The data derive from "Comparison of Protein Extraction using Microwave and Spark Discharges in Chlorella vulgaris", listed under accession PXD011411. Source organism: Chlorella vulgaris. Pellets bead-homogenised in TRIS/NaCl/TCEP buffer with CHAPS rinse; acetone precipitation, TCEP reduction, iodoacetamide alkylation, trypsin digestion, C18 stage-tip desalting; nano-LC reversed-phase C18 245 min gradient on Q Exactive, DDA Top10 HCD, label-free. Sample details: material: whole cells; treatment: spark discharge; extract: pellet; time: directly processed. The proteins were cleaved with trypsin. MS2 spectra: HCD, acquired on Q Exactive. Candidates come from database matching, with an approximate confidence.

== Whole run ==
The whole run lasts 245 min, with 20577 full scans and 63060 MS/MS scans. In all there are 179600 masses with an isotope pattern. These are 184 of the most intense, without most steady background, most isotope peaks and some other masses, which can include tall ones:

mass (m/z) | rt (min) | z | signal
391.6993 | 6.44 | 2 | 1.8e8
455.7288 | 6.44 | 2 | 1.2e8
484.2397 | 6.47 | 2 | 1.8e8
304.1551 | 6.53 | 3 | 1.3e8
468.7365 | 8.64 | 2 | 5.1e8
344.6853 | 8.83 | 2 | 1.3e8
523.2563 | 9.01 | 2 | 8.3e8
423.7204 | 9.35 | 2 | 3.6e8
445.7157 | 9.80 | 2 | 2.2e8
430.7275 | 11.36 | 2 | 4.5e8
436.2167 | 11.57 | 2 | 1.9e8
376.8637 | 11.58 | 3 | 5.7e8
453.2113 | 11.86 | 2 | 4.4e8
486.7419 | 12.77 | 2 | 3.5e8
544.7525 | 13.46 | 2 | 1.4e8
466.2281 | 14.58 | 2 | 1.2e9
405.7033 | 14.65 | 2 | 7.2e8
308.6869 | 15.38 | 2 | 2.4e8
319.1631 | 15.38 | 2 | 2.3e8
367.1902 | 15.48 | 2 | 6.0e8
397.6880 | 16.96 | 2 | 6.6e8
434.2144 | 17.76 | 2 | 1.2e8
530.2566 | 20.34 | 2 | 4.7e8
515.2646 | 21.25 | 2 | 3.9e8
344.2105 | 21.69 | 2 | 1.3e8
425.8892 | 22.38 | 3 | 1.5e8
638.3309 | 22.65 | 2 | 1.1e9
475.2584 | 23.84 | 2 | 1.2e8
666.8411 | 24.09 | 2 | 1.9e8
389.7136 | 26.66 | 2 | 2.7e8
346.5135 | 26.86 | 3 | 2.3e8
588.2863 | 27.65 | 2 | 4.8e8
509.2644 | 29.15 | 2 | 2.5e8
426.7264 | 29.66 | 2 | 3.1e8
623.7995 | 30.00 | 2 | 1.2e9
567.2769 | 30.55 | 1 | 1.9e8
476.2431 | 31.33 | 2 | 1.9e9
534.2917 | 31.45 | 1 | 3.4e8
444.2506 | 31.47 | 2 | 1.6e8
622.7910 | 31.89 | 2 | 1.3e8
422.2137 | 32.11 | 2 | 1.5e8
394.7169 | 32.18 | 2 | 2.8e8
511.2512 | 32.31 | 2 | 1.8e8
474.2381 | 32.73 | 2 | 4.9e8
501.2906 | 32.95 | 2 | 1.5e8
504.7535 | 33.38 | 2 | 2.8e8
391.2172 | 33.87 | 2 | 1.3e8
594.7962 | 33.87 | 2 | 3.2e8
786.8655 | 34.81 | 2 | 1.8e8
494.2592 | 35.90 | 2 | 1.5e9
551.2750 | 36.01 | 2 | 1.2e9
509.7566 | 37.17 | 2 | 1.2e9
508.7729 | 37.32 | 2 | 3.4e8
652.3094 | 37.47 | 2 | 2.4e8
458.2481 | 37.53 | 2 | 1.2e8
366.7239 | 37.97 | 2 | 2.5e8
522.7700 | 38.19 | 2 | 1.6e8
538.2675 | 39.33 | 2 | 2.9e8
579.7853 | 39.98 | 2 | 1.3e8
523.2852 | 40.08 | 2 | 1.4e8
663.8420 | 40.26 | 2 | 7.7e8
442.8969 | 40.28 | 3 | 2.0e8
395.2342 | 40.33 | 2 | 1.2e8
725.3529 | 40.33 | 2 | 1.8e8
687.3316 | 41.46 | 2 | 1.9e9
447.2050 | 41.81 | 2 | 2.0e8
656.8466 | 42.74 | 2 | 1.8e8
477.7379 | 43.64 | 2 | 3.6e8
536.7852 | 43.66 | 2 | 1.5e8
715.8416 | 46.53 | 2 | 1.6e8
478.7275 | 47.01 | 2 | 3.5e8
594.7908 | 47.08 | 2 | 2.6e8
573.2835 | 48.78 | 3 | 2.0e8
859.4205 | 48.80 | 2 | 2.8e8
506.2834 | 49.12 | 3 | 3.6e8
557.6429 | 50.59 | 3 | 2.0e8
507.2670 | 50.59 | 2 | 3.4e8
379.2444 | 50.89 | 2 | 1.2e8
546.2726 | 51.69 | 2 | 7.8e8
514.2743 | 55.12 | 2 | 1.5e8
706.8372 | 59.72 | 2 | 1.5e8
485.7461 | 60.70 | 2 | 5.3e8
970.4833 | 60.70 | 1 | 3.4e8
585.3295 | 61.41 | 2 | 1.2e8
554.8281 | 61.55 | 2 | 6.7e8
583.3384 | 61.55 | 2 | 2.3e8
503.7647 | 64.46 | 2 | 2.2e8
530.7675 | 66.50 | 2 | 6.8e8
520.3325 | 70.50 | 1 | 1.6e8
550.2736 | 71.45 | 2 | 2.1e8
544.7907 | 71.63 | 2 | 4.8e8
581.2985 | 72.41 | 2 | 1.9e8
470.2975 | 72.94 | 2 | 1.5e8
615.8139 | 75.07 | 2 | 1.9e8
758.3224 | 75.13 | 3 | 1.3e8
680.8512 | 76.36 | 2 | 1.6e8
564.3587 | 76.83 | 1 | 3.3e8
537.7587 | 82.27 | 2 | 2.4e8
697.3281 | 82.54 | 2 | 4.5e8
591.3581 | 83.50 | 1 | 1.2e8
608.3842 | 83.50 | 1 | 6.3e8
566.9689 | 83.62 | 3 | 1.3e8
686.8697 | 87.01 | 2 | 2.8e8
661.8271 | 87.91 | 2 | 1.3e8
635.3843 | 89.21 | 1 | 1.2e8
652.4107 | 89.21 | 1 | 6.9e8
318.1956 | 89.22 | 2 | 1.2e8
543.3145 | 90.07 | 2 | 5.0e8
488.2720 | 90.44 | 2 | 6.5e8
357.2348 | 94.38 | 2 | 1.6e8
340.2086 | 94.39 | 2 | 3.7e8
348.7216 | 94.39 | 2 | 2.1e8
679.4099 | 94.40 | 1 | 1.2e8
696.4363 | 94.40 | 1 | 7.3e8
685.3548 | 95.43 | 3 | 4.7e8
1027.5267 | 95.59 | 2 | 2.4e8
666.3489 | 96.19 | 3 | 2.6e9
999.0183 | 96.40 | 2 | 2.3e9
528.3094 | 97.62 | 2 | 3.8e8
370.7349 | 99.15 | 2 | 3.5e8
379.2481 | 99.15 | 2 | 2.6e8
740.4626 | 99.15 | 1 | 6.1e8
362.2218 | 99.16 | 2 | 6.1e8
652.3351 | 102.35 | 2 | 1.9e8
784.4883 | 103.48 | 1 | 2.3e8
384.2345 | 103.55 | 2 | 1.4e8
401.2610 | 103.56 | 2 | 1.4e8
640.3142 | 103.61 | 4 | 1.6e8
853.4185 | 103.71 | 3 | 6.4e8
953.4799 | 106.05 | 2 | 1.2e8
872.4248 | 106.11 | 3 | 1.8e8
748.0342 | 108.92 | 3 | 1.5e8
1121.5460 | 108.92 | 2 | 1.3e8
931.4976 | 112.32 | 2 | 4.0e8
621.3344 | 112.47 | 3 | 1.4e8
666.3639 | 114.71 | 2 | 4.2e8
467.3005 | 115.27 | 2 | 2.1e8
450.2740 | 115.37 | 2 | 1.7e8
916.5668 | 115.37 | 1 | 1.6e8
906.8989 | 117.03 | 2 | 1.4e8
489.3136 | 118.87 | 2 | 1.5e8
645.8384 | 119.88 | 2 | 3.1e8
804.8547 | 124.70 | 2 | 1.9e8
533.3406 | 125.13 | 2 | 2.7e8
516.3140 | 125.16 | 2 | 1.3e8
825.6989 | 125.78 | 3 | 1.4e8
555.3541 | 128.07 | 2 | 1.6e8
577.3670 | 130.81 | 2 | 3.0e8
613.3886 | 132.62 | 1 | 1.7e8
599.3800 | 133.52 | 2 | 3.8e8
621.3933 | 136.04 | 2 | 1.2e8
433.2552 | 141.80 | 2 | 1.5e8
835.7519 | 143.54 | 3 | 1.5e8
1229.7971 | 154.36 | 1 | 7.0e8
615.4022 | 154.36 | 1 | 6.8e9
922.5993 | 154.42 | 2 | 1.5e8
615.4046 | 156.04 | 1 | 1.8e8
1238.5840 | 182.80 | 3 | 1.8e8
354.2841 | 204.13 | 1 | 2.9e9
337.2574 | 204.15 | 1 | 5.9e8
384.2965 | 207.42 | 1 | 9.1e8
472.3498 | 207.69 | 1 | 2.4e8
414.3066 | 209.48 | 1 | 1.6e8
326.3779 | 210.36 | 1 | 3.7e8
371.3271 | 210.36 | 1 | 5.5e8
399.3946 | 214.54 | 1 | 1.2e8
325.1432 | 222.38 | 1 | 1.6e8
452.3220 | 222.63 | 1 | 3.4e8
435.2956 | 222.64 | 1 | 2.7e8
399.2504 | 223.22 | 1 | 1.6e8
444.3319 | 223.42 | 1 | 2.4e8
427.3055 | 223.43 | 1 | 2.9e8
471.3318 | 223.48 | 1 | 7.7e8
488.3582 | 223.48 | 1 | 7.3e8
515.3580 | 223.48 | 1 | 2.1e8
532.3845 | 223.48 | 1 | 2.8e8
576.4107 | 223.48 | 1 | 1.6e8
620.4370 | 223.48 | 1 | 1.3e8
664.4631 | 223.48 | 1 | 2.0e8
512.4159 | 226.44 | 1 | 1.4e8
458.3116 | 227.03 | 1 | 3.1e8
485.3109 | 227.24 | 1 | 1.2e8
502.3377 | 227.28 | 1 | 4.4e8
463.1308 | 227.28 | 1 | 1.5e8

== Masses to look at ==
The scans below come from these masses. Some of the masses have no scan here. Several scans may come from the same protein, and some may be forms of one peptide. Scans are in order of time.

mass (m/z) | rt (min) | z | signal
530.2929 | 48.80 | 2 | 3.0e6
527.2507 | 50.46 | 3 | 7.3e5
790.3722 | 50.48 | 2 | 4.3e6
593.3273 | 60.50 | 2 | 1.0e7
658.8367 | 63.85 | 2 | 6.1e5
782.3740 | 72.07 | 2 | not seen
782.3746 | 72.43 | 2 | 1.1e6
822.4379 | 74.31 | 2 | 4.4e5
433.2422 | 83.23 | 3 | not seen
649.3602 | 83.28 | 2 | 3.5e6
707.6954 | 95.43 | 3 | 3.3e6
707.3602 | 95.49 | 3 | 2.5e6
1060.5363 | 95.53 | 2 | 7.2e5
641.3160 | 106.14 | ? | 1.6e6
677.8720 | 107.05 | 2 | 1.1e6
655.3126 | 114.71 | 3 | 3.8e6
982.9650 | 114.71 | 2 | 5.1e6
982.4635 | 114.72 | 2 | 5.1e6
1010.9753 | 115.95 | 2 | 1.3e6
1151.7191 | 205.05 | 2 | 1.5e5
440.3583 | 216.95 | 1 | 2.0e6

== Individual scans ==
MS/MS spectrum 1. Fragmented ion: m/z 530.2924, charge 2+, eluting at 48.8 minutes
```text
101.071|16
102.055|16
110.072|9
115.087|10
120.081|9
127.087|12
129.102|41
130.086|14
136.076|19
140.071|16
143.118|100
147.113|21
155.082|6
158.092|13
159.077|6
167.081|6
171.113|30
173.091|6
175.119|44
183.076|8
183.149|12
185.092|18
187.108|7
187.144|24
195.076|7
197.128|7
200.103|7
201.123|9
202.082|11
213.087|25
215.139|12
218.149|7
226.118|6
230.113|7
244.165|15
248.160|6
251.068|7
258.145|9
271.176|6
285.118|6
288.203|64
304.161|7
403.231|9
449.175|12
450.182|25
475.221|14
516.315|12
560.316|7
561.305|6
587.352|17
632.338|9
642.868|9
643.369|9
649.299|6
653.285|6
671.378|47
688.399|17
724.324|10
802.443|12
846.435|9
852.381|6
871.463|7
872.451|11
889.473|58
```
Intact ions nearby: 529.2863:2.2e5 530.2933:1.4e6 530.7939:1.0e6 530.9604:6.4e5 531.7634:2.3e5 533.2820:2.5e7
Best candidate: AVSNTALDLR (confidence 99%)
From: Thylakoid lumenal 17.4 kDa protein, chloroplastic (D9Q98_006787, A0A9D4TIZ2)
Annotated peaks:
ion	m/z
a2	143.118
int TA-H2O	155.082
y1-NH3	158.092
b2	171.113
int TA	173.091
y1	175.119
int VS	187.108
int SN	202.082
b3	258.145
y2-NH3	271.176
y2	288.203
y3	403.231
y4	516.315
y5	587.352
y6-NH3	671.378
y6	688.399
y7	802.443
y8-H2O	871.463
y8-NH3	872.451
y8	889.473

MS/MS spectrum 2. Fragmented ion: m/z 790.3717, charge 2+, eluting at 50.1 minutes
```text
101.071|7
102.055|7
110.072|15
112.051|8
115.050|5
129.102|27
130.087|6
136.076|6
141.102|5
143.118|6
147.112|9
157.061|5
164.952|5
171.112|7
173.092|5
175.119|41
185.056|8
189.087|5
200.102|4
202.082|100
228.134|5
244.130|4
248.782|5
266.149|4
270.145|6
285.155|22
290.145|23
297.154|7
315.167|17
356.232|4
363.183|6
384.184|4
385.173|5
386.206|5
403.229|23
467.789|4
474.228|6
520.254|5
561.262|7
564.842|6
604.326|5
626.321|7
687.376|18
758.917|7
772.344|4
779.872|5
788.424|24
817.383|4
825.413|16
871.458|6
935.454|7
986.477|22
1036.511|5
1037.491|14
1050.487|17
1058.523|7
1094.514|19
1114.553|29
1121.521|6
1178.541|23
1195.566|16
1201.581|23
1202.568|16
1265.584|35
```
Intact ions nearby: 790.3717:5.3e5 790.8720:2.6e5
Best candidate: SNLSGADM[+15.9949]TNAVIDR (confidence 99%)
From: Thylakoid lumenal 17.4 kDa protein, chloroplastic (D9Q98_006787, A0A9D4TIZ2)
Annotated peaks:
ion	m/z
int AV-CO	143.118
int AV	171.112
y1	175.119
b2-NH3	185.056
b2	202.082
int NL	228.134
int NAV	285.155
y2	290.145
b3-H2O	297.154
b3	315.167
b4-H2O	384.184
b4-NH3	385.173
y3-NH3	386.206
y3	403.229
y10^2+	561.262
y6	687.376
y7	788.424
y8-CH4SO	871.458
y8	935.454
y9	1050.487
y10	1121.521
y11	1178.541
y12-CH4SO	1201.581
y12	1265.584

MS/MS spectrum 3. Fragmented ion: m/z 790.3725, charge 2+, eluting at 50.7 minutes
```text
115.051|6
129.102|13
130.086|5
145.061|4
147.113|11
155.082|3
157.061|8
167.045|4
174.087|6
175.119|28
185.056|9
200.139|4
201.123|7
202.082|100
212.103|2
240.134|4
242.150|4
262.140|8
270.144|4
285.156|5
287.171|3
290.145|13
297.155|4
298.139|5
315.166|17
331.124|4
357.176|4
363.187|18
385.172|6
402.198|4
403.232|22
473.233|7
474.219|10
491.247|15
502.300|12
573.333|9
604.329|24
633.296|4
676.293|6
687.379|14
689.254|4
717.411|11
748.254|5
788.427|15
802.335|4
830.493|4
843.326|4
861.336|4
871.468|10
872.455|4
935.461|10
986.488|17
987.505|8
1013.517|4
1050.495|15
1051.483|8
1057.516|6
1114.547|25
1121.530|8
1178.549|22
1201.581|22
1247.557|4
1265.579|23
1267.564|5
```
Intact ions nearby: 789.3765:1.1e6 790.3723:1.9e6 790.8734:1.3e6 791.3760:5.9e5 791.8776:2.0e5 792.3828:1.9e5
The same precursor as scan 2. Recurring here: scan 2's y3, y6, y7, y8, y9, y10, y11 and y12.
Best candidate: SNLSGADM[+15.9949]TNAVIDR (confidence 99%)
From: Thylakoid lumenal 17.4 kDa protein, chloroplastic (D9Q98_006787, A0A9D4TIZ2)
Annotated peaks:
ion	m/z
int SG	145.061
a2	174.087
y1	175.119
b2-NH3	185.056
int LS	201.123
b2	202.082
int NAV	285.156
a3	287.171
y2	290.145
b3-H2O	297.155
b3-NH3	298.139
b3	315.166
int SGAD	331.124
b4-NH3	385.172
b4	402.198
y3	403.232
y4	502.300
y5	573.333
y12^2+	633.296
y6	687.379
y7	788.427
y8-CH4SO	871.468
y8	935.461
y9-CH4SO	986.488
y9	1050.495
y11-CH4SO	1114.547
y10	1121.530
y11	1178.549
y12-CH4SO	1201.581
y12-H2O	1247.557
y12	1265.579

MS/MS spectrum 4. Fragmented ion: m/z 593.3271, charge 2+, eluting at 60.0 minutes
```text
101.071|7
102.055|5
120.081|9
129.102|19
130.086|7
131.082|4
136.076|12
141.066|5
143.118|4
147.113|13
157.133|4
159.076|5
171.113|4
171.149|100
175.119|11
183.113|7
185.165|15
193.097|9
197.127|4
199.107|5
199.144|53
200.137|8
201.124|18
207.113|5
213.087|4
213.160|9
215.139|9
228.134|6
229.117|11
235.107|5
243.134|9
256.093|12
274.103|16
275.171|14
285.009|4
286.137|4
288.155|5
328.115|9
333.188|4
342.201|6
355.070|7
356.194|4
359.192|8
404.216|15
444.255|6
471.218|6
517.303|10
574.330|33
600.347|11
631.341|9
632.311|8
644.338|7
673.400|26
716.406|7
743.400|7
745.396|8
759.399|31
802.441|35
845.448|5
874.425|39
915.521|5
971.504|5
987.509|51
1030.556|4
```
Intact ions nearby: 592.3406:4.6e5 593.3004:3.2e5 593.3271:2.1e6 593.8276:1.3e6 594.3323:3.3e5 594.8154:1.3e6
Best candidate: VVLDGANLEGAK (confidence 99%)
From: Thylakoid lumenal 17.4 kDa protein, chloroplastic (D9Q98_006787, A0A9D4TIZ2)
Annotated peaks:
ion	m/z
E immonium	102.055
y1-H2O	129.102
y1-NH3	130.086
y1	147.113
a2	171.149
int VL-CO	185.165
b2	199.144
y2-H2O	200.137
y2-NH3	201.124
int VL	213.160
int LE-CO	215.139
int NL	228.134
int LD	229.117
int LE	243.134
y3	275.171
int LDG	286.137
int GANL	356.194
y4	404.216
y5	517.303
y6	631.341
y8	759.399
y9	874.425
y10	987.509

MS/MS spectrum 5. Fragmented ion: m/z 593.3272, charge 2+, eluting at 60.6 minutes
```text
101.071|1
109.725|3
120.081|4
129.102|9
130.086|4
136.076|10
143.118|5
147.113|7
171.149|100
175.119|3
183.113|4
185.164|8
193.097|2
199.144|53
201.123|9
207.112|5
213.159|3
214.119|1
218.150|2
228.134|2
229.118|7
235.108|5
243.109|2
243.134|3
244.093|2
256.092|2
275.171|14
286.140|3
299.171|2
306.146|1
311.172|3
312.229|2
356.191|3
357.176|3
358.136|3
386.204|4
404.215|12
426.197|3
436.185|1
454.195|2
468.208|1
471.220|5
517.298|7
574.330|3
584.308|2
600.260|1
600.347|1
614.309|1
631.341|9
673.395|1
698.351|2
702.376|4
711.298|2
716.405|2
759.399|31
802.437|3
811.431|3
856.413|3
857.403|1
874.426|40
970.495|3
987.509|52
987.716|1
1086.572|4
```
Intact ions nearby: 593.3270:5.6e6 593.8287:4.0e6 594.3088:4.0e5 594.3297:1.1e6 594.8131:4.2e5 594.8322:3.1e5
The same precursor as scan 4. Shared peaks include scan 4's y1, y3, y4, y5, y6, y8, y9 and y10.
Best candidate: VVLDGANLEGAK (confidence 99%)
From: Thylakoid lumenal 17.4 kDa protein, chloroplastic (D9Q98_006787, A0A9D4TIZ2)
Annotated peaks:
ion	m/z
y1-H2O	129.102
y1-NH3	130.086
y1	147.113
a2	171.149
int VL-CO	185.164
b2	199.144
y2-NH3	201.123
int VL	213.159
y2	218.150
int NL	228.134
int LD	229.118
int GAN	243.109
int LE	243.134
int DGA	244.093
y3	275.171
int LDG	286.140
int ANL	299.171
b3	312.229
int GANL	356.191
int NLE	357.176
int DGAN	358.136
y4-H2O	386.204
y4	404.215
y5	517.298
y6-NH3	614.309
y6	631.341
y7	702.376
y8	759.399
y9-H2O	856.413
y9-NH3	857.403
y9	874.426
y10	987.509
y11	1086.572

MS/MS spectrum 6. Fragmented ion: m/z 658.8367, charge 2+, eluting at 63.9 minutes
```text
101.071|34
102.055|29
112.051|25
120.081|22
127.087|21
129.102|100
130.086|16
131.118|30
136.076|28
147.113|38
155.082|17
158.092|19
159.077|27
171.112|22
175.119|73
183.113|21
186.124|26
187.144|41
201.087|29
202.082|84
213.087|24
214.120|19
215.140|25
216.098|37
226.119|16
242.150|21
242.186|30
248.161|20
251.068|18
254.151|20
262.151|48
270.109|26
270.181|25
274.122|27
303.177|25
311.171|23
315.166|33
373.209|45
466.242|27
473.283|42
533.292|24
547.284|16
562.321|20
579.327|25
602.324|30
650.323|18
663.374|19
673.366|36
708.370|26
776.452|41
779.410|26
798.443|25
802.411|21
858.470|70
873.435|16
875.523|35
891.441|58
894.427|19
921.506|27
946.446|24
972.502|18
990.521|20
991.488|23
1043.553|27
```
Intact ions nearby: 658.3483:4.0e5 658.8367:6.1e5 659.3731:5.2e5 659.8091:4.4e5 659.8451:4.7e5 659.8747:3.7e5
Best candidate: LC[+57.0215]ANPTLLGDSR (confidence 85%)
From: Thylakoid lumenal 17.4 kDa protein, chloroplastic (D9Q98_006787, A0A9D4TIZ2)
Annotated peaks:
ion	m/z
y1-NH3	158.092
y1	175.119
y2	262.151
b2	274.122
y5	547.284
prec-NH3^2+	650.323
y8	858.470
y10	1043.553

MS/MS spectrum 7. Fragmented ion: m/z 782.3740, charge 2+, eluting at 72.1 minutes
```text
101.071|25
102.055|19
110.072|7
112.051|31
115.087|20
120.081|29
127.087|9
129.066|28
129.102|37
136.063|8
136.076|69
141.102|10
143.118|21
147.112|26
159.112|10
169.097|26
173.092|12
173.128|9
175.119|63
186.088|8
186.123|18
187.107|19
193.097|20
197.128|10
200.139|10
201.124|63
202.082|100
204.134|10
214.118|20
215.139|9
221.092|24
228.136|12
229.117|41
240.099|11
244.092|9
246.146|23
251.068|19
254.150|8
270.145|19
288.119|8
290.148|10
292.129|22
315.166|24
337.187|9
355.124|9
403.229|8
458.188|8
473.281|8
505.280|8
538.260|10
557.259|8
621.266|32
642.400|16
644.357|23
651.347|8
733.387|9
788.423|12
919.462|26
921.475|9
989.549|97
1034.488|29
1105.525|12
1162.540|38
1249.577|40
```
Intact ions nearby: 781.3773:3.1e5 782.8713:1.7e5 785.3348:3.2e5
Compared with scan 2, this peptide measures about 16.00 Da lighter. The peaks in common include scan 2's b2, b3, y1, y2, y3 and y7. Moved by the same mass: scan 2's y8 to 919.462, y9 to 1034.488, y10 to 1105.525, y11 to 1162.540, y12 to 1249.577.
Best candidate: SNLSGADMTNAVIDR (confidence 99%)
From: Thylakoid lumenal 17.4 kDa protein, chloroplastic (D9Q98_006787, A0A9D4TIZ2)
Annotated peaks:
ion	m/z
y1	175.119
b2	202.082
int GAD	244.092
y2	290.148
b3	315.166
y3	403.229
y7	788.423
y8	919.462
y9	1034.488
y10	1105.525
y11	1162.540
y12	1249.577

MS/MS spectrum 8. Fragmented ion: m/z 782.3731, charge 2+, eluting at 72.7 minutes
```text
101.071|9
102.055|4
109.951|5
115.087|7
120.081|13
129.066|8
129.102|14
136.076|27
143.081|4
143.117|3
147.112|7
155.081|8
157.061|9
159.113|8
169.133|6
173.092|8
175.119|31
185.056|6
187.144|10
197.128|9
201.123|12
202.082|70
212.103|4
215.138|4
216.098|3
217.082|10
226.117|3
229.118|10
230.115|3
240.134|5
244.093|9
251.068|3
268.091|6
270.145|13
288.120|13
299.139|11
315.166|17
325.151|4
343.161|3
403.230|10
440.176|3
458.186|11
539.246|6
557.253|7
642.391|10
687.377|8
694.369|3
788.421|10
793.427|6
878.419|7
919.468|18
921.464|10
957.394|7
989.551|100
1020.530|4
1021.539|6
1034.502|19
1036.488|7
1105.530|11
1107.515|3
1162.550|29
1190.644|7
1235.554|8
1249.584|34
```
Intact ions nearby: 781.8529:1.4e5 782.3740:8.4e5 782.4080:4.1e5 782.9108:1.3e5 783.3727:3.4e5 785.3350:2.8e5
Same precursor as scan 7. Recurring here: that scan's y1, y3, y7, y8, y9, y10, y11 and y12.
Best candidate: SNLSGADMTNAVIDR (confidence 99%)
From: Thylakoid lumenal 17.4 kDa protein, chloroplastic (D9Q98_006787, A0A9D4TIZ2)
Annotated peaks:
ion	m/z
y1	175.119
b2-NH3	185.056
b2	202.082
int SGA	216.098
int GAD	244.093
b3	315.166
y3	403.230
y6	687.377
y7	788.421
y8	919.468
y9	1034.502
y10	1105.530
y11	1162.550
y12	1249.584

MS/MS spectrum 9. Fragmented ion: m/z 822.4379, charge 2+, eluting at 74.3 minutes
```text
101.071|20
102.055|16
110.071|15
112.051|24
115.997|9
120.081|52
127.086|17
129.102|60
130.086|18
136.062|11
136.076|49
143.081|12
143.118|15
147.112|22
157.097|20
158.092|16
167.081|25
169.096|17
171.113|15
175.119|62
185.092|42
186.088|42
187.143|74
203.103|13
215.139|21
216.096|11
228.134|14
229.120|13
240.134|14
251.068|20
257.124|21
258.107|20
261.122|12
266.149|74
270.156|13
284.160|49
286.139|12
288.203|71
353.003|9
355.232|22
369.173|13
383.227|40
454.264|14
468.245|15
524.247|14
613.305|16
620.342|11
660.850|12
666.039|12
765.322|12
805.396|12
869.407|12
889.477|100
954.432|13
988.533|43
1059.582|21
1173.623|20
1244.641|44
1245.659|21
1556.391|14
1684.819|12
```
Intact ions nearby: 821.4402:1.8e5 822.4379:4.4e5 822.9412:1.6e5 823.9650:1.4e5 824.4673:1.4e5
Relative to scan 1, this peptide measures about 584.29 Da heavier. The peaks in common include scan 1's y1, y2 and y8.
Best candidate: TIGQANAVSNTALDLR (confidence 99%)
From: Thylakoid lumenal 17.4 kDa protein, chloroplastic (D9Q98_006787, A0A9D4TIZ2)
Annotated peaks:
ion	m/z
Q immonium	101.071
y1-NH3	158.092
y1	175.119
a2	187.143
b2	215.139
int GQA	257.124
y2	288.203
y8	889.477
y9	988.533
y10	1059.582
y11	1173.623

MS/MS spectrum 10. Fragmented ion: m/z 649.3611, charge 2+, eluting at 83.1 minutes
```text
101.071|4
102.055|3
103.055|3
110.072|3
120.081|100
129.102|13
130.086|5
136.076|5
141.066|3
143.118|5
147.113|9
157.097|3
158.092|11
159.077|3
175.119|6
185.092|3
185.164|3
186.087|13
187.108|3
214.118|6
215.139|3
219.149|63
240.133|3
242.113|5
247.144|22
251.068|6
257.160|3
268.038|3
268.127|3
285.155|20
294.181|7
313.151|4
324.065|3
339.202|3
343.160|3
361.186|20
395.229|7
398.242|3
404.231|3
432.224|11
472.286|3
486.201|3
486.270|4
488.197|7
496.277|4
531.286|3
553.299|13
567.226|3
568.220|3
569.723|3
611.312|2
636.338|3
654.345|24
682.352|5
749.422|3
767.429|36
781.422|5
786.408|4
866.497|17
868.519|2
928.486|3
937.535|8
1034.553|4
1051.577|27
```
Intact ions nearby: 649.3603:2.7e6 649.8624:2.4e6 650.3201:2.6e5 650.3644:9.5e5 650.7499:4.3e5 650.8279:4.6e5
Best candidate: FVNAVITGTTFK (confidence 99%)
From: Thylakoid lumenal 17.4 kDa protein, chloroplastic (D9Q98_006787, A0A9D4TIZ2)
Annotated peaks:
ion	m/z
F immonium	120.081
y1-H2O	129.102
y1-NH3	130.086
int TG-H2O	141.066
y1	147.113
int NA-CO	158.092
int TG	159.077
int NA	186.087
int VN	214.118
int IT	215.139
a2	219.149
b2	247.144
int VNA	285.155
y2	294.181
b3	361.186
y3	395.229
int NAVI	398.242
a4	404.231
b4	432.224
y4	496.277
y5	553.299
y6-H2O	636.338
y6	654.345
y7-H2O	749.422
y7	767.429
y8	866.497
y9	937.535
y10-NH3	1034.553
y10	1051.577

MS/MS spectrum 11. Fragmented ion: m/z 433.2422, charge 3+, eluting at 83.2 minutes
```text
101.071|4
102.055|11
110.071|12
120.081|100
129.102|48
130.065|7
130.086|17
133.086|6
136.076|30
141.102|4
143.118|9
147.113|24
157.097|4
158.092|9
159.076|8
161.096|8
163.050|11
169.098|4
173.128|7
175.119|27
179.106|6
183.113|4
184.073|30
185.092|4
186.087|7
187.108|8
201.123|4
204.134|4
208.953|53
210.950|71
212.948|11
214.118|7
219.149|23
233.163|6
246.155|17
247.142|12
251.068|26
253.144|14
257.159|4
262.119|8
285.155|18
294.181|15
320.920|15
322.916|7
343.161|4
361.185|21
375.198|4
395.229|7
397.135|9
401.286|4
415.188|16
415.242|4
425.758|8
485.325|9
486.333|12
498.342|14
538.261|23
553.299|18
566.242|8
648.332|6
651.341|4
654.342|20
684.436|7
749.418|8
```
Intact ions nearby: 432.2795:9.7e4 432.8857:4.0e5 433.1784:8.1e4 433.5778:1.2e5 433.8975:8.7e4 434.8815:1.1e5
Same neutral mass as scan 10, in a different charge state and at about the same time. Recurring here: scan 10's b2, b3, y1, y2, y3, y5 and y6.
Best candidate: FVNAVITGTTFK (confidence 99%)
From: Thylakoid lumenal 17.4 kDa protein, chloroplastic (D9Q98_006787, A0A9D4TIZ2)
Annotated peaks:
ion	m/z
F immonium	120.081
y1-H2O	129.102
y1-NH3	130.086
y1	147.113
a2	219.149
b2	247.142
int VNA	285.155
y2	294.181
b3	361.185
y3	395.229
y5	553.299
y6	654.342
y7-H2O	749.418

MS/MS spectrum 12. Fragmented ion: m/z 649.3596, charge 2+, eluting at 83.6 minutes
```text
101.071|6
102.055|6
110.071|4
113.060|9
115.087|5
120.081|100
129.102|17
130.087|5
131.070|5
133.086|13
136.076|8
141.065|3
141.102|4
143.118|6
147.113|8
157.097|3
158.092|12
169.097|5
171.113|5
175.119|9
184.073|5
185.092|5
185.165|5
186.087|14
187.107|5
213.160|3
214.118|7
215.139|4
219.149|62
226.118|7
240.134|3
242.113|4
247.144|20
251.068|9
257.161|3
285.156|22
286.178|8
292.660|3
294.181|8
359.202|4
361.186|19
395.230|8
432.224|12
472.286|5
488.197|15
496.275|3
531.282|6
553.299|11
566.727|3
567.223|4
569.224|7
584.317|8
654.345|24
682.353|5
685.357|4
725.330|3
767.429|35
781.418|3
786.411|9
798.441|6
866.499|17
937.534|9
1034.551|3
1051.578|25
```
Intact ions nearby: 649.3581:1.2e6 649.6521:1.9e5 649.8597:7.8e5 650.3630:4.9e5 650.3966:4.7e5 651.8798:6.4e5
Same neutral mass as scan 11, at another charge and at about the same time. Recurring here: scan 11's b2, b3, y1, y2, y3, y5 and y6.
Best candidate: FVNAVITGTTFK (confidence 99%)
From: Thylakoid lumenal 17.4 kDa protein, chloroplastic (D9Q98_006787, A0A9D4TIZ2)
Annotated peaks:
ion	m/z
F immonium	120.081
y1-H2O	129.102
y1-NH3	130.087
int AV-CO	143.118
y1	147.113
int NA-CO	158.092
int AV	171.113
int VI-CO	185.165
int NA	186.087
int VI	213.160
int VN	214.118
int IT	215.139
a2	219.149
b2	247.144
int VNA	285.156
y2	294.181
b3	361.186
y3	395.230
b4	432.224
y4	496.275
y5	553.299
y6	654.345
y7	767.429
y8	866.499
y9	937.534
y10-NH3	1034.551
y10	1051.578

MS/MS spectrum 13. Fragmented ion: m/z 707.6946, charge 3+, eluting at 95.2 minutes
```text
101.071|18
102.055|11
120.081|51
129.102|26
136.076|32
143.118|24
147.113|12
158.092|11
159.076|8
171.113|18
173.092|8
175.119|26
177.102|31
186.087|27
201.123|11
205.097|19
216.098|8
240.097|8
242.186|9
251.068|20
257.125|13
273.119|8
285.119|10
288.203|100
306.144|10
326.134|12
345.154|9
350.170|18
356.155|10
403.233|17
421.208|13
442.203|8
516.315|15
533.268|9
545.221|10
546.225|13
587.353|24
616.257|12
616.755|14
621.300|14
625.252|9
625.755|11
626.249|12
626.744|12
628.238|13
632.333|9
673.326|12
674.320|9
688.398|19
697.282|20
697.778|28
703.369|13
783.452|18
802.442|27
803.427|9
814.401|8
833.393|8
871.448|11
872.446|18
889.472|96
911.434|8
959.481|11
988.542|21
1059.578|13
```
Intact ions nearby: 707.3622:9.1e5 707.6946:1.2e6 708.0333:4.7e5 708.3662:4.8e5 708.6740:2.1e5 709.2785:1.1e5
Best candidate: GFTGNTIGQANAVSNTALDLR isolated at M+1 (confidence 85%); alternatively GFTGNTIGQAN[+0.9840]AVSNTALDLR (confidence 5%)
The 1 Da shift has two readings: isotope or deamidation.
From: Thylakoid lumenal 17.4 kDa protein, chloroplastic (D9Q98_006787, A0A9D4TIZ2)
Annotated peaks, assuming the first:
ion	m/z
Q immonium	101.071
F immonium	120.081
int IG-CO	143.118
y1-NH3	158.092
int TG	159.076
int IG	171.113
int TA	173.092
y1	175.119
a2	177.102
int GQ	186.087
b2	205.097
int NT	216.098
int GQA	257.125
int TGN	273.119
y2	288.203
b3	306.144
b4-H2O	345.154
y3	403.233
y4	516.315
y5	587.353
b7-H2O	673.326
b7-NH3	674.320
y6	688.398
y7	802.442
y8-NH3	872.446
y8	889.472
y9	988.542
y10	1059.578

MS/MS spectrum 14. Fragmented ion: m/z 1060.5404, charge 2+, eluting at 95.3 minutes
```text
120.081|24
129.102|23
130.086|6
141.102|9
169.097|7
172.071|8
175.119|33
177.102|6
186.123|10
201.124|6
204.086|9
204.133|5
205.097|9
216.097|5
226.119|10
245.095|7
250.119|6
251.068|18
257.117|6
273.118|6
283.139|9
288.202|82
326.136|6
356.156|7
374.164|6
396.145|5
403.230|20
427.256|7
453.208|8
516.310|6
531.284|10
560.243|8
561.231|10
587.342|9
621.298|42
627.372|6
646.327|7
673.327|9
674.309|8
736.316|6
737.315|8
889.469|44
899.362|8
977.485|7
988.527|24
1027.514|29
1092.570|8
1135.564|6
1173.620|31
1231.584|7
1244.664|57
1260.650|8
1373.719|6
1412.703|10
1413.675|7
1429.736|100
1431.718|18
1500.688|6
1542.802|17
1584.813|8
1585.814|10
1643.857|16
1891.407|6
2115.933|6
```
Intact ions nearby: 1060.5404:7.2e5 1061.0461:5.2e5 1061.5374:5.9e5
Against scan 9, this peptide measures about 476.20 Da heavier. Shared peaks include scan 9's y1, y2, y8, y9 and y11.
Best candidate: GFTGNTIGQANAVSNTALDLR (confidence 99%)
From: Thylakoid lumenal 17.4 kDa protein, chloroplastic (D9Q98_006787, A0A9D4TIZ2)
Annotated peaks:
ion	m/z
F immonium	120.081
int GN	172.071
y1	175.119
a2	177.102
b2	205.097
int NT	216.097
int TGN	273.118
y2	288.202
int TGNT	374.164
y3	403.230
y4	516.310
b6-H2O	560.243
b6-NH3	561.231
y5	587.342
b7-H2O	673.327
b7-NH3	674.309
y8	889.469
y9	988.527
y11	1173.620
b13	1231.584
y12	1244.664
y14-NH3	1412.703
y14	1429.736
y15	1542.802
y16	1643.857

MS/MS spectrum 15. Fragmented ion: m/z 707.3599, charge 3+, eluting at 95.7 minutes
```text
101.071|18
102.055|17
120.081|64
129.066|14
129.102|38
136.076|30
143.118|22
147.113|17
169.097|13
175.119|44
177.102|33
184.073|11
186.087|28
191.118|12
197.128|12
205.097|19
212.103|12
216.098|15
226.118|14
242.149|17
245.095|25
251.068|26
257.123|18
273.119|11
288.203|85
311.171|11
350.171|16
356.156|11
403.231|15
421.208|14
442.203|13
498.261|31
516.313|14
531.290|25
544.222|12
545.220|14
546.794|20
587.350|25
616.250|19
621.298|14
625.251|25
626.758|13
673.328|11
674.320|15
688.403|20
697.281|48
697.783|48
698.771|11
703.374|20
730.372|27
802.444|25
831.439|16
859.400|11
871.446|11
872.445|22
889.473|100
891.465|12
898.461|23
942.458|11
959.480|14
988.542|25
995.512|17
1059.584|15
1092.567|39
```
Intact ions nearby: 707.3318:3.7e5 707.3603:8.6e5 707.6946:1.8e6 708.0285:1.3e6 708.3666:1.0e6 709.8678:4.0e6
Same neutral mass as scan 14, at another charge and at about the same time. The peaks in common include scan 14's b2, y1, y2, y3, y4, y5, y8 and y9.
Best candidate: GFTGNTIGQANAVSNTALDLR (confidence 99%)
From: Thylakoid lumenal 17.4 kDa protein, chloroplastic (D9Q98_006787, A0A9D4TIZ2)
Annotated peaks:
ion	m/z
Q immonium	101.071
F immonium	120.081
y1	175.119
a2	177.102
b2	205.097
int GQA	257.123
int TGN	273.119
y2	288.203
y3	403.231
y4	516.313
y5	587.350
b7-H2O	673.328
b7-NH3	674.320
y6	688.403
y7	802.444
b9-NH3	859.400
y8-NH3	872.445
y8	889.473
y9	988.542
y10	1059.584

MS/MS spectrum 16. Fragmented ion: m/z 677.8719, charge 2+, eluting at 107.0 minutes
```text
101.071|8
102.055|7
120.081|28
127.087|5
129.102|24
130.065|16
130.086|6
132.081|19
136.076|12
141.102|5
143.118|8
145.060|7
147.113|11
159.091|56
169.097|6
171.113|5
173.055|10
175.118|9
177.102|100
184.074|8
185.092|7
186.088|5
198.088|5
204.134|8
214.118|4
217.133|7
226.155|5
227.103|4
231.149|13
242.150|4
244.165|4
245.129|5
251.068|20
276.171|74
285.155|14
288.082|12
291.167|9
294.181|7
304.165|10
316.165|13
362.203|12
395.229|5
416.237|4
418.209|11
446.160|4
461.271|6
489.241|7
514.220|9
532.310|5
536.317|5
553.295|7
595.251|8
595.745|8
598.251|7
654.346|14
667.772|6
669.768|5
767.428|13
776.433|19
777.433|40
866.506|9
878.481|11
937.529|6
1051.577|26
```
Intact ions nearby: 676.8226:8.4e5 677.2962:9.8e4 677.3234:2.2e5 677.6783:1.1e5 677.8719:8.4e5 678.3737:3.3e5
Against scan 10, the neutral mass is about 57.02 Da heavier. The peaks in common include that scan's y2, y3, y5, y6, y7, y8, y9 and y10. Moved by the same mass: scan 10's b2 to 304.165, b3 to 418.209, b4 to 489.241.
Best candidate: [+57.0215]-FVNAVITGTTFK (confidence 70%)
From: Thylakoid lumenal 17.4 kDa protein, chloroplastic (D9Q98_006787, A0A9D4TIZ2), if the peptide is right
Annotated peaks:
ion	m/z
F immonium	120.081
y1-H2O	129.102
y1-NH3	130.086
int AV-CO	143.118
y1	147.113
int AV	171.113
a1	177.102
int NA	186.088
int VN	214.118
a2	276.171
int VNA	285.155
y2	294.181
b2	304.165
y3	395.229
b3	418.209
b4	489.241
y5	553.295
y6	654.346
y7	767.428
y8	866.506
y9	937.529
y10	1051.577

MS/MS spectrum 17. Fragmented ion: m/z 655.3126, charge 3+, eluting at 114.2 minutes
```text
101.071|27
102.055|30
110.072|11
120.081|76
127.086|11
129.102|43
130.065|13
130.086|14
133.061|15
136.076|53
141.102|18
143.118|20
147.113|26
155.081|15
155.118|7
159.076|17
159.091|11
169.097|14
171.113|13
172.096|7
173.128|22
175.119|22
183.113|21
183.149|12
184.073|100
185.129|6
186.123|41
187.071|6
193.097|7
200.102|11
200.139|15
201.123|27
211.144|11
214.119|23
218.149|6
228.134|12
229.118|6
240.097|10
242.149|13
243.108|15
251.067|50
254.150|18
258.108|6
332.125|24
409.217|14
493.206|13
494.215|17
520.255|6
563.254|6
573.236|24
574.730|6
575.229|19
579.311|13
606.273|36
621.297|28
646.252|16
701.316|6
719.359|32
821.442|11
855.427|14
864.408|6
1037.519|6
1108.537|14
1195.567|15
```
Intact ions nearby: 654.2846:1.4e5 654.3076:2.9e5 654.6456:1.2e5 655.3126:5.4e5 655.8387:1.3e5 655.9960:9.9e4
Best candidate: GANLAGADFEDALIGSEDAK (confidence 90%)
From: Thylakoid lumenal 17.4 kDa protein, chloroplastic (D9Q98_006787, A0A9D4TIZ2)
Annotated peaks:
ion	m/z
a2	101.071
E immonium	102.055
F immonium	120.081
y1-H2O	129.102
y1-NH3	130.086
y1	147.113
int AGA	200.102
y2-H2O	200.139
y2-NH3	201.123
y2	218.149
int LAG	242.149
b3	243.108
b5-H2O	409.217
y6	606.273
y7	719.359

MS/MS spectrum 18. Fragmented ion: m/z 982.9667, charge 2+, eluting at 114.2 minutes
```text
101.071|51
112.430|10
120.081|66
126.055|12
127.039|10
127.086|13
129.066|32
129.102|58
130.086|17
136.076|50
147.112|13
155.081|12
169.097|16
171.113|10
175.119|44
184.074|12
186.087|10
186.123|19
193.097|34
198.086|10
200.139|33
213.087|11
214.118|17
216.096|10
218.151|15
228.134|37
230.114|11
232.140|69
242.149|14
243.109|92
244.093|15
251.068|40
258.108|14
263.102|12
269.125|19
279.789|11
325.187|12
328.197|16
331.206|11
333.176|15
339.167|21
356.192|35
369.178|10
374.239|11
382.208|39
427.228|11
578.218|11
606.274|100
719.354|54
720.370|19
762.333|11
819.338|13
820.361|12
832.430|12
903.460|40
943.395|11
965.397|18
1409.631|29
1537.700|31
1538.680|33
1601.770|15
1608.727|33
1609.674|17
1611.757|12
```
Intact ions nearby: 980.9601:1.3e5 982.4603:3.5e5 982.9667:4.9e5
Best candidate: GANLAGADFEDALIGSEDAK isolated at M+1 (confidence 99%)
From: Thylakoid lumenal 17.4 kDa protein, chloroplastic (D9Q98_006787, A0A9D4TIZ2)
Annotated peaks:
ion	m/z
a2	101.071
F immonium	120.081
b2	129.066
y1-H2O	129.102
y1-NH3	130.086
y1	147.112
int IG	171.113
int AN	186.087
y2-H2O	200.139
y2	218.151
int NL	228.134
int LAG	242.149
b3	243.109
int GAD	244.093
int DF	263.102
a4	328.197
y3	333.176
b4-NH3	339.167
b4	356.192
b5	427.228
y6	606.274
y7	719.354
y8	832.430
y9	903.460
y13	1409.631
y15	1537.700
y16	1608.727

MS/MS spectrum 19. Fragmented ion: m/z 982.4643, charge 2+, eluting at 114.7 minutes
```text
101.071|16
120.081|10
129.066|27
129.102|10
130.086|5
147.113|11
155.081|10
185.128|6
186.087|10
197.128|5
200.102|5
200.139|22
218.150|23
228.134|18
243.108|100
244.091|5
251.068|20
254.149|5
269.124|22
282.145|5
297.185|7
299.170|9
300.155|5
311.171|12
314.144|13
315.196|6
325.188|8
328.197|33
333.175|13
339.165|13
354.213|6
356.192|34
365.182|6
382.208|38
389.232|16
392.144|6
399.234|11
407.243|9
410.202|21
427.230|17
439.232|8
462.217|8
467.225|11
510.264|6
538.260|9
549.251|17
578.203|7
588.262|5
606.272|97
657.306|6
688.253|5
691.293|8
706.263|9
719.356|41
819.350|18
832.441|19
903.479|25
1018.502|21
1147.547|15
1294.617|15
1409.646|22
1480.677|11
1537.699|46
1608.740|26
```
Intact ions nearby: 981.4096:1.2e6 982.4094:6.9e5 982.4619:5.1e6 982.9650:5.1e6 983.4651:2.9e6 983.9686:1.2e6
Same neutral mass as scan 17, at another charge. Shared peaks include scan 17's b3, y1, y2, y6 and y7.
Best candidate: GANLAGADFEDALIGSEDAK (confidence 99%)
From: Thylakoid lumenal 17.4 kDa protein, chloroplastic (D9Q98_006787, A0A9D4TIZ2)
Annotated peaks:
ion	m/z
a2	101.071
F immonium	120.081
b2	129.066
y1-H2O	129.102
y1-NH3	130.086
y1	147.113
int LA	185.128
int AN	186.087
int AGA	200.102
y2-H2O	200.139
y2	218.150
int NL	228.134
b3	243.108
int GAD	244.091
int ANL	299.170
int DAL	300.155
a4	328.197
y3	333.175
b4-NH3	339.165
b4	356.192
int DFE	392.144
a5	399.234
b5-NH3	410.202
b5	427.230
y4	462.217
b6-NH3	467.225
b7-NH3	538.260
y5	549.251
y6-H2O	588.262
y6	606.272
y7	719.356
y8	832.441
y9	903.479
y10	1018.502
y11	1147.547
y12	1294.617
y13	1409.646
y14	1480.677
y15	1537.699
y16	1608.740

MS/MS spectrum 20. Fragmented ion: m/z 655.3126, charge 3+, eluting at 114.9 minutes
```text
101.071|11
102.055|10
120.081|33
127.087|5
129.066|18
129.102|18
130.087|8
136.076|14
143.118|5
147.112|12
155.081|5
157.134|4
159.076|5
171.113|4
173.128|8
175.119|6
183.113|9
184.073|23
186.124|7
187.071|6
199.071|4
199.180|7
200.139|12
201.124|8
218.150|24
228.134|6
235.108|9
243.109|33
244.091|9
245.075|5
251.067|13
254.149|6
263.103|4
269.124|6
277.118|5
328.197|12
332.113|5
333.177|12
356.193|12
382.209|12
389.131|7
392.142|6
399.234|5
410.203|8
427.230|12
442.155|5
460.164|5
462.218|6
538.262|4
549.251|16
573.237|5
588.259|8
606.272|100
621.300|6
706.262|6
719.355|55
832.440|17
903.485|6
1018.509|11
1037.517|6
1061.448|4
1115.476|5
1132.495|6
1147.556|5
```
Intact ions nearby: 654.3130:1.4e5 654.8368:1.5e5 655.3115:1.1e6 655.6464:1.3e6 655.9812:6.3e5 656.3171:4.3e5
The same precursor as scan 17. Recurring here: scan 17's b3, y1, y2, y6 and y7.
Best candidate: GANLAGADFEDALIGSEDAK (confidence 99%)
From: Thylakoid lumenal 17.4 kDa protein, chloroplastic (D9Q98_006787, A0A9D4TIZ2)
Annotated peaks:
ion	m/z
a2	101.071
E immonium	102.055
F immonium	120.081
b2	129.066
y1-H2O	129.102
y1-NH3	130.087
int IG-CO	143.118
y1	147.112
int AD-CO	159.076
int IG	171.113
int AD	187.071
y2-H2O	200.139
y2-NH3	201.124
y2	218.150
int NL	228.134
int DF-CO	235.108
b3	243.109
int GAD	244.091
int ED	245.075
int DF	263.103
int FE	277.118
a4	328.197
y3	333.177
b4	356.193
int GSED	389.131
int DFE	392.142
a5	399.234
b5-NH3	410.203
b5	427.230
y4	462.218
b7-NH3	538.262
y5	549.251
y6-H2O	588.259
y6	606.272
y7	719.355
y8	832.440
y9	903.485
y10	1018.509
b11	1061.448
b12	1132.495
y11	1147.556

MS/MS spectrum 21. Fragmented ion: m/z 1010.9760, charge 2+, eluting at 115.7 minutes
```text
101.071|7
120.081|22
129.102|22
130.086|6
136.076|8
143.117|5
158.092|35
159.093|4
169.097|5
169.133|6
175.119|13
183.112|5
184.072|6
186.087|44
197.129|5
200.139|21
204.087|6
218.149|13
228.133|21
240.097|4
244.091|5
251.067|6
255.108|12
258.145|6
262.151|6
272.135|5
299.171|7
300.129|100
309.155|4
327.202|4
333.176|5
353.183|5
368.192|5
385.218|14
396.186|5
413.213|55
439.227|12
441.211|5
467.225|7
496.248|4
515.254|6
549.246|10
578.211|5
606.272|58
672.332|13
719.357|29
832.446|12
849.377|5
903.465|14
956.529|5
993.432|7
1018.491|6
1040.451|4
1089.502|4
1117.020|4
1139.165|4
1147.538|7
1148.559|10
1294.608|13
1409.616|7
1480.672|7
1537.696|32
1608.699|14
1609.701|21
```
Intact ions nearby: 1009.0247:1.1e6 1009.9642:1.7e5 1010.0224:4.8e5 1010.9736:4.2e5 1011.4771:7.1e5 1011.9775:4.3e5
Against scan 17, this peptide measures about 57.02 Da heavier. The peaks in common include that scan's y2, y6 and y7. Moved by the same mass: scan 17's b3 to 300.129.
Best candidate: [+57.0215]-GANLAGADFEDALIGSEDAK (confidence 70%)
From: Thylakoid lumenal 17.4 kDa protein, chloroplastic (D9Q98_006787, A0A9D4TIZ2), if the peptide is right
Annotated peaks:
ion	m/z
F immonium	120.081
y1-H2O	129.102
y1-NH3	130.086
a2	158.092
b2	186.087
y2-H2O	200.139
y2	218.149
int NL	228.133
int GAD	244.091
int IGS	258.145
a3	272.135
int ANL	299.171
b3	300.129
y3	333.176
a4	385.218
b4-NH3	396.186
b4	413.213
b5-NH3	467.225
y5	549.246
y6	606.272
y7	719.357
y8	832.446
y9	903.465
y10	1018.491
y11	1147.538
y12	1294.608
y13	1409.616
y14	1480.672
y15	1537.696

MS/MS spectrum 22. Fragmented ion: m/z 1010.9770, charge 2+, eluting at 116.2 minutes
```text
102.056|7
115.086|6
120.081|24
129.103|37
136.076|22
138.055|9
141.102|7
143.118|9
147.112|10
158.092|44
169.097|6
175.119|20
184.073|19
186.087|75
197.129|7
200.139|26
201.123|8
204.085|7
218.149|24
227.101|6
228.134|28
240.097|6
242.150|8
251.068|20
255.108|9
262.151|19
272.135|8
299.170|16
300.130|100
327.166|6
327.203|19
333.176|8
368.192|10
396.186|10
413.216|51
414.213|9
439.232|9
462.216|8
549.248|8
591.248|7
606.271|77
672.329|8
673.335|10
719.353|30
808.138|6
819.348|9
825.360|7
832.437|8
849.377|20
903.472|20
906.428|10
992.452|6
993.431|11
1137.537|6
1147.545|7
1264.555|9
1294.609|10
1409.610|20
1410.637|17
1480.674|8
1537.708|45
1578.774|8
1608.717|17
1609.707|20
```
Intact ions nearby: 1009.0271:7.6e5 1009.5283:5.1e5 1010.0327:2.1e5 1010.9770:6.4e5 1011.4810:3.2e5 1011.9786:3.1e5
Against scan 17, the neutral mass is about 57.02 Da heavier. Recurring here: scan 17's y1, y2, y6 and y7. Moved by the same mass: scan 17's b3 to 300.130.
Best candidate: [+57.0215]-GANLAGADFEDALIGSEDAK (confidence 70%)
From: Thylakoid lumenal 17.4 kDa protein, chloroplastic (D9Q98_006787, A0A9D4TIZ2), if the peptide is right
Annotated peaks:
ion	m/z
E immonium	102.056
F immonium	120.081
y1-H2O	129.103
y1	147.112
a2	158.092
b2	186.087
y2-H2O	200.139
y2-NH3	201.123
y2	218.149
int NL	228.134
int LAG	242.150
a3	272.135
int ANL	299.170
b3	300.130
y3	333.176
b4-NH3	396.186
b4	413.216
y4	462.216
y5	549.248
y6	606.271
y7	719.353
y8	832.437
y9	903.472
y11	1147.545
y12	1294.609
y14	1480.674
y15	1537.708
y16	1608.717
y16 iso1	1609.707

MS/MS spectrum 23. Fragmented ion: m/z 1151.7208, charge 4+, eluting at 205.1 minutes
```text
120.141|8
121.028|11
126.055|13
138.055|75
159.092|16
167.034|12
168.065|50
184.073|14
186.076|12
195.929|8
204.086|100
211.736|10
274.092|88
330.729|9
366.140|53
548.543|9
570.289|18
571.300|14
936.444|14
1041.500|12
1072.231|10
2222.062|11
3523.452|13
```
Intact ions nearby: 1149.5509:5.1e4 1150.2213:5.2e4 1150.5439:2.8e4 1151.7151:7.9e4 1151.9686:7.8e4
Best candidate: unidentified

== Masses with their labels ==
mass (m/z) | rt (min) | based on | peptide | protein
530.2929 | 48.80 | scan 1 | AVSNTALDLR | Thylakoid lumenal 17.4 kDa protein, chloroplastic (A0A9D4TIZ2)
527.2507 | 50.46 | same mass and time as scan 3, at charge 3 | SNLSGADM[+15.9949]TNAVIDR | Thylakoid lumenal 17.4 kDa protein, chloroplastic (A0A9D4TIZ2)
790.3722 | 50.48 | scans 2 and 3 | SNLSGADM[+15.9949]TNAVIDR | Thylakoid lumenal 17.4 kDa protein, chloroplastic (A0A9D4TIZ2)
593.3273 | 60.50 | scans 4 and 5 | VVLDGANLEGAK | Thylakoid lumenal 17.4 kDa protein, chloroplastic (A0A9D4TIZ2)
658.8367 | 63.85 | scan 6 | LC[+57.0215]ANPTLLGDSR | Thylakoid lumenal 17.4 kDa protein, chloroplastic (A0A9D4TIZ2)
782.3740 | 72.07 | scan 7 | SNLSGADMTNAVIDR | Thylakoid lumenal 17.4 kDa protein, chloroplastic (A0A9D4TIZ2)
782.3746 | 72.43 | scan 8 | SNLSGADMTNAVIDR | Thylakoid lumenal 17.4 kDa protein, chloroplastic (A0A9D4TIZ2)
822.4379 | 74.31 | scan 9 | TIGQANAVSNTALDLR | Thylakoid lumenal 17.4 kDa protein, chloroplastic (A0A9D4TIZ2)
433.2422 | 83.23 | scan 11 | FVNAVITGTTFK | Thylakoid lumenal 17.4 kDa protein, chloroplastic (A0A9D4TIZ2)
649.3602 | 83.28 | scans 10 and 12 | FVNAVITGTTFK | Thylakoid lumenal 17.4 kDa protein, chloroplastic (A0A9D4TIZ2)
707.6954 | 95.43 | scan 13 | GFTGNTIGQANAVSNTALDLR isolated at M+1 | Thylakoid lumenal 17.4 kDa protein, chloroplastic (A0A9D4TIZ2)
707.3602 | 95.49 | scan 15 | GFTGNTIGQANAVSNTALDLR | Thylakoid lumenal 17.4 kDa protein, chloroplastic (A0A9D4TIZ2)
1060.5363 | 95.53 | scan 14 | GFTGNTIGQANAVSNTALDLR | Thylakoid lumenal 17.4 kDa protein, chloroplastic (A0A9D4TIZ2)
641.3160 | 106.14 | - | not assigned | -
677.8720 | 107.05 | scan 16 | [+57.0215]-FVNAVITGTTFK (uncertain) | Thylakoid lumenal 17.4 kDa protein, chloroplastic (A0A9D4TIZ2), if the peptide is right
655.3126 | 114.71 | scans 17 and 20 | GANLAGADFEDALIGSEDAK | Thylakoid lumenal 17.4 kDa protein, chloroplastic (A0A9D4TIZ2)
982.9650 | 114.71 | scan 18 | GANLAGADFEDALIGSEDAK isolated at M+1 | Thylakoid lumenal 17.4 kDa protein, chloroplastic (A0A9D4TIZ2)
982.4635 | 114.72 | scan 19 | GANLAGADFEDALIGSEDAK | Thylakoid lumenal 17.4 kDa protein, chloroplastic (A0A9D4TIZ2)
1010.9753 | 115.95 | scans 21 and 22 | [+57.0215]-GANLAGADFEDALIGSEDAK (uncertain) | Thylakoid lumenal 17.4 kDa protein, chloroplastic (A0A9D4TIZ2), if the peptide is right
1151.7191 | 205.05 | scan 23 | not assigned | -
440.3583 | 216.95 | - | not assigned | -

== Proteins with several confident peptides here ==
- Scans 1, 2, 3, 4, 5, 6, 7, 8, 9, 10, 11, 12, 13, 14, 15, 17, 18, 19 and 20: 8 peptides of Thylakoid lumenal 17.4 kDa protein, chloroplastic (D9Q98_006787, A0A9D4TIZ2). These scans cover residues 84-104, 146-204 and 206-217 of its 226 residues. Scans 16, 21 and 22 may belong here too.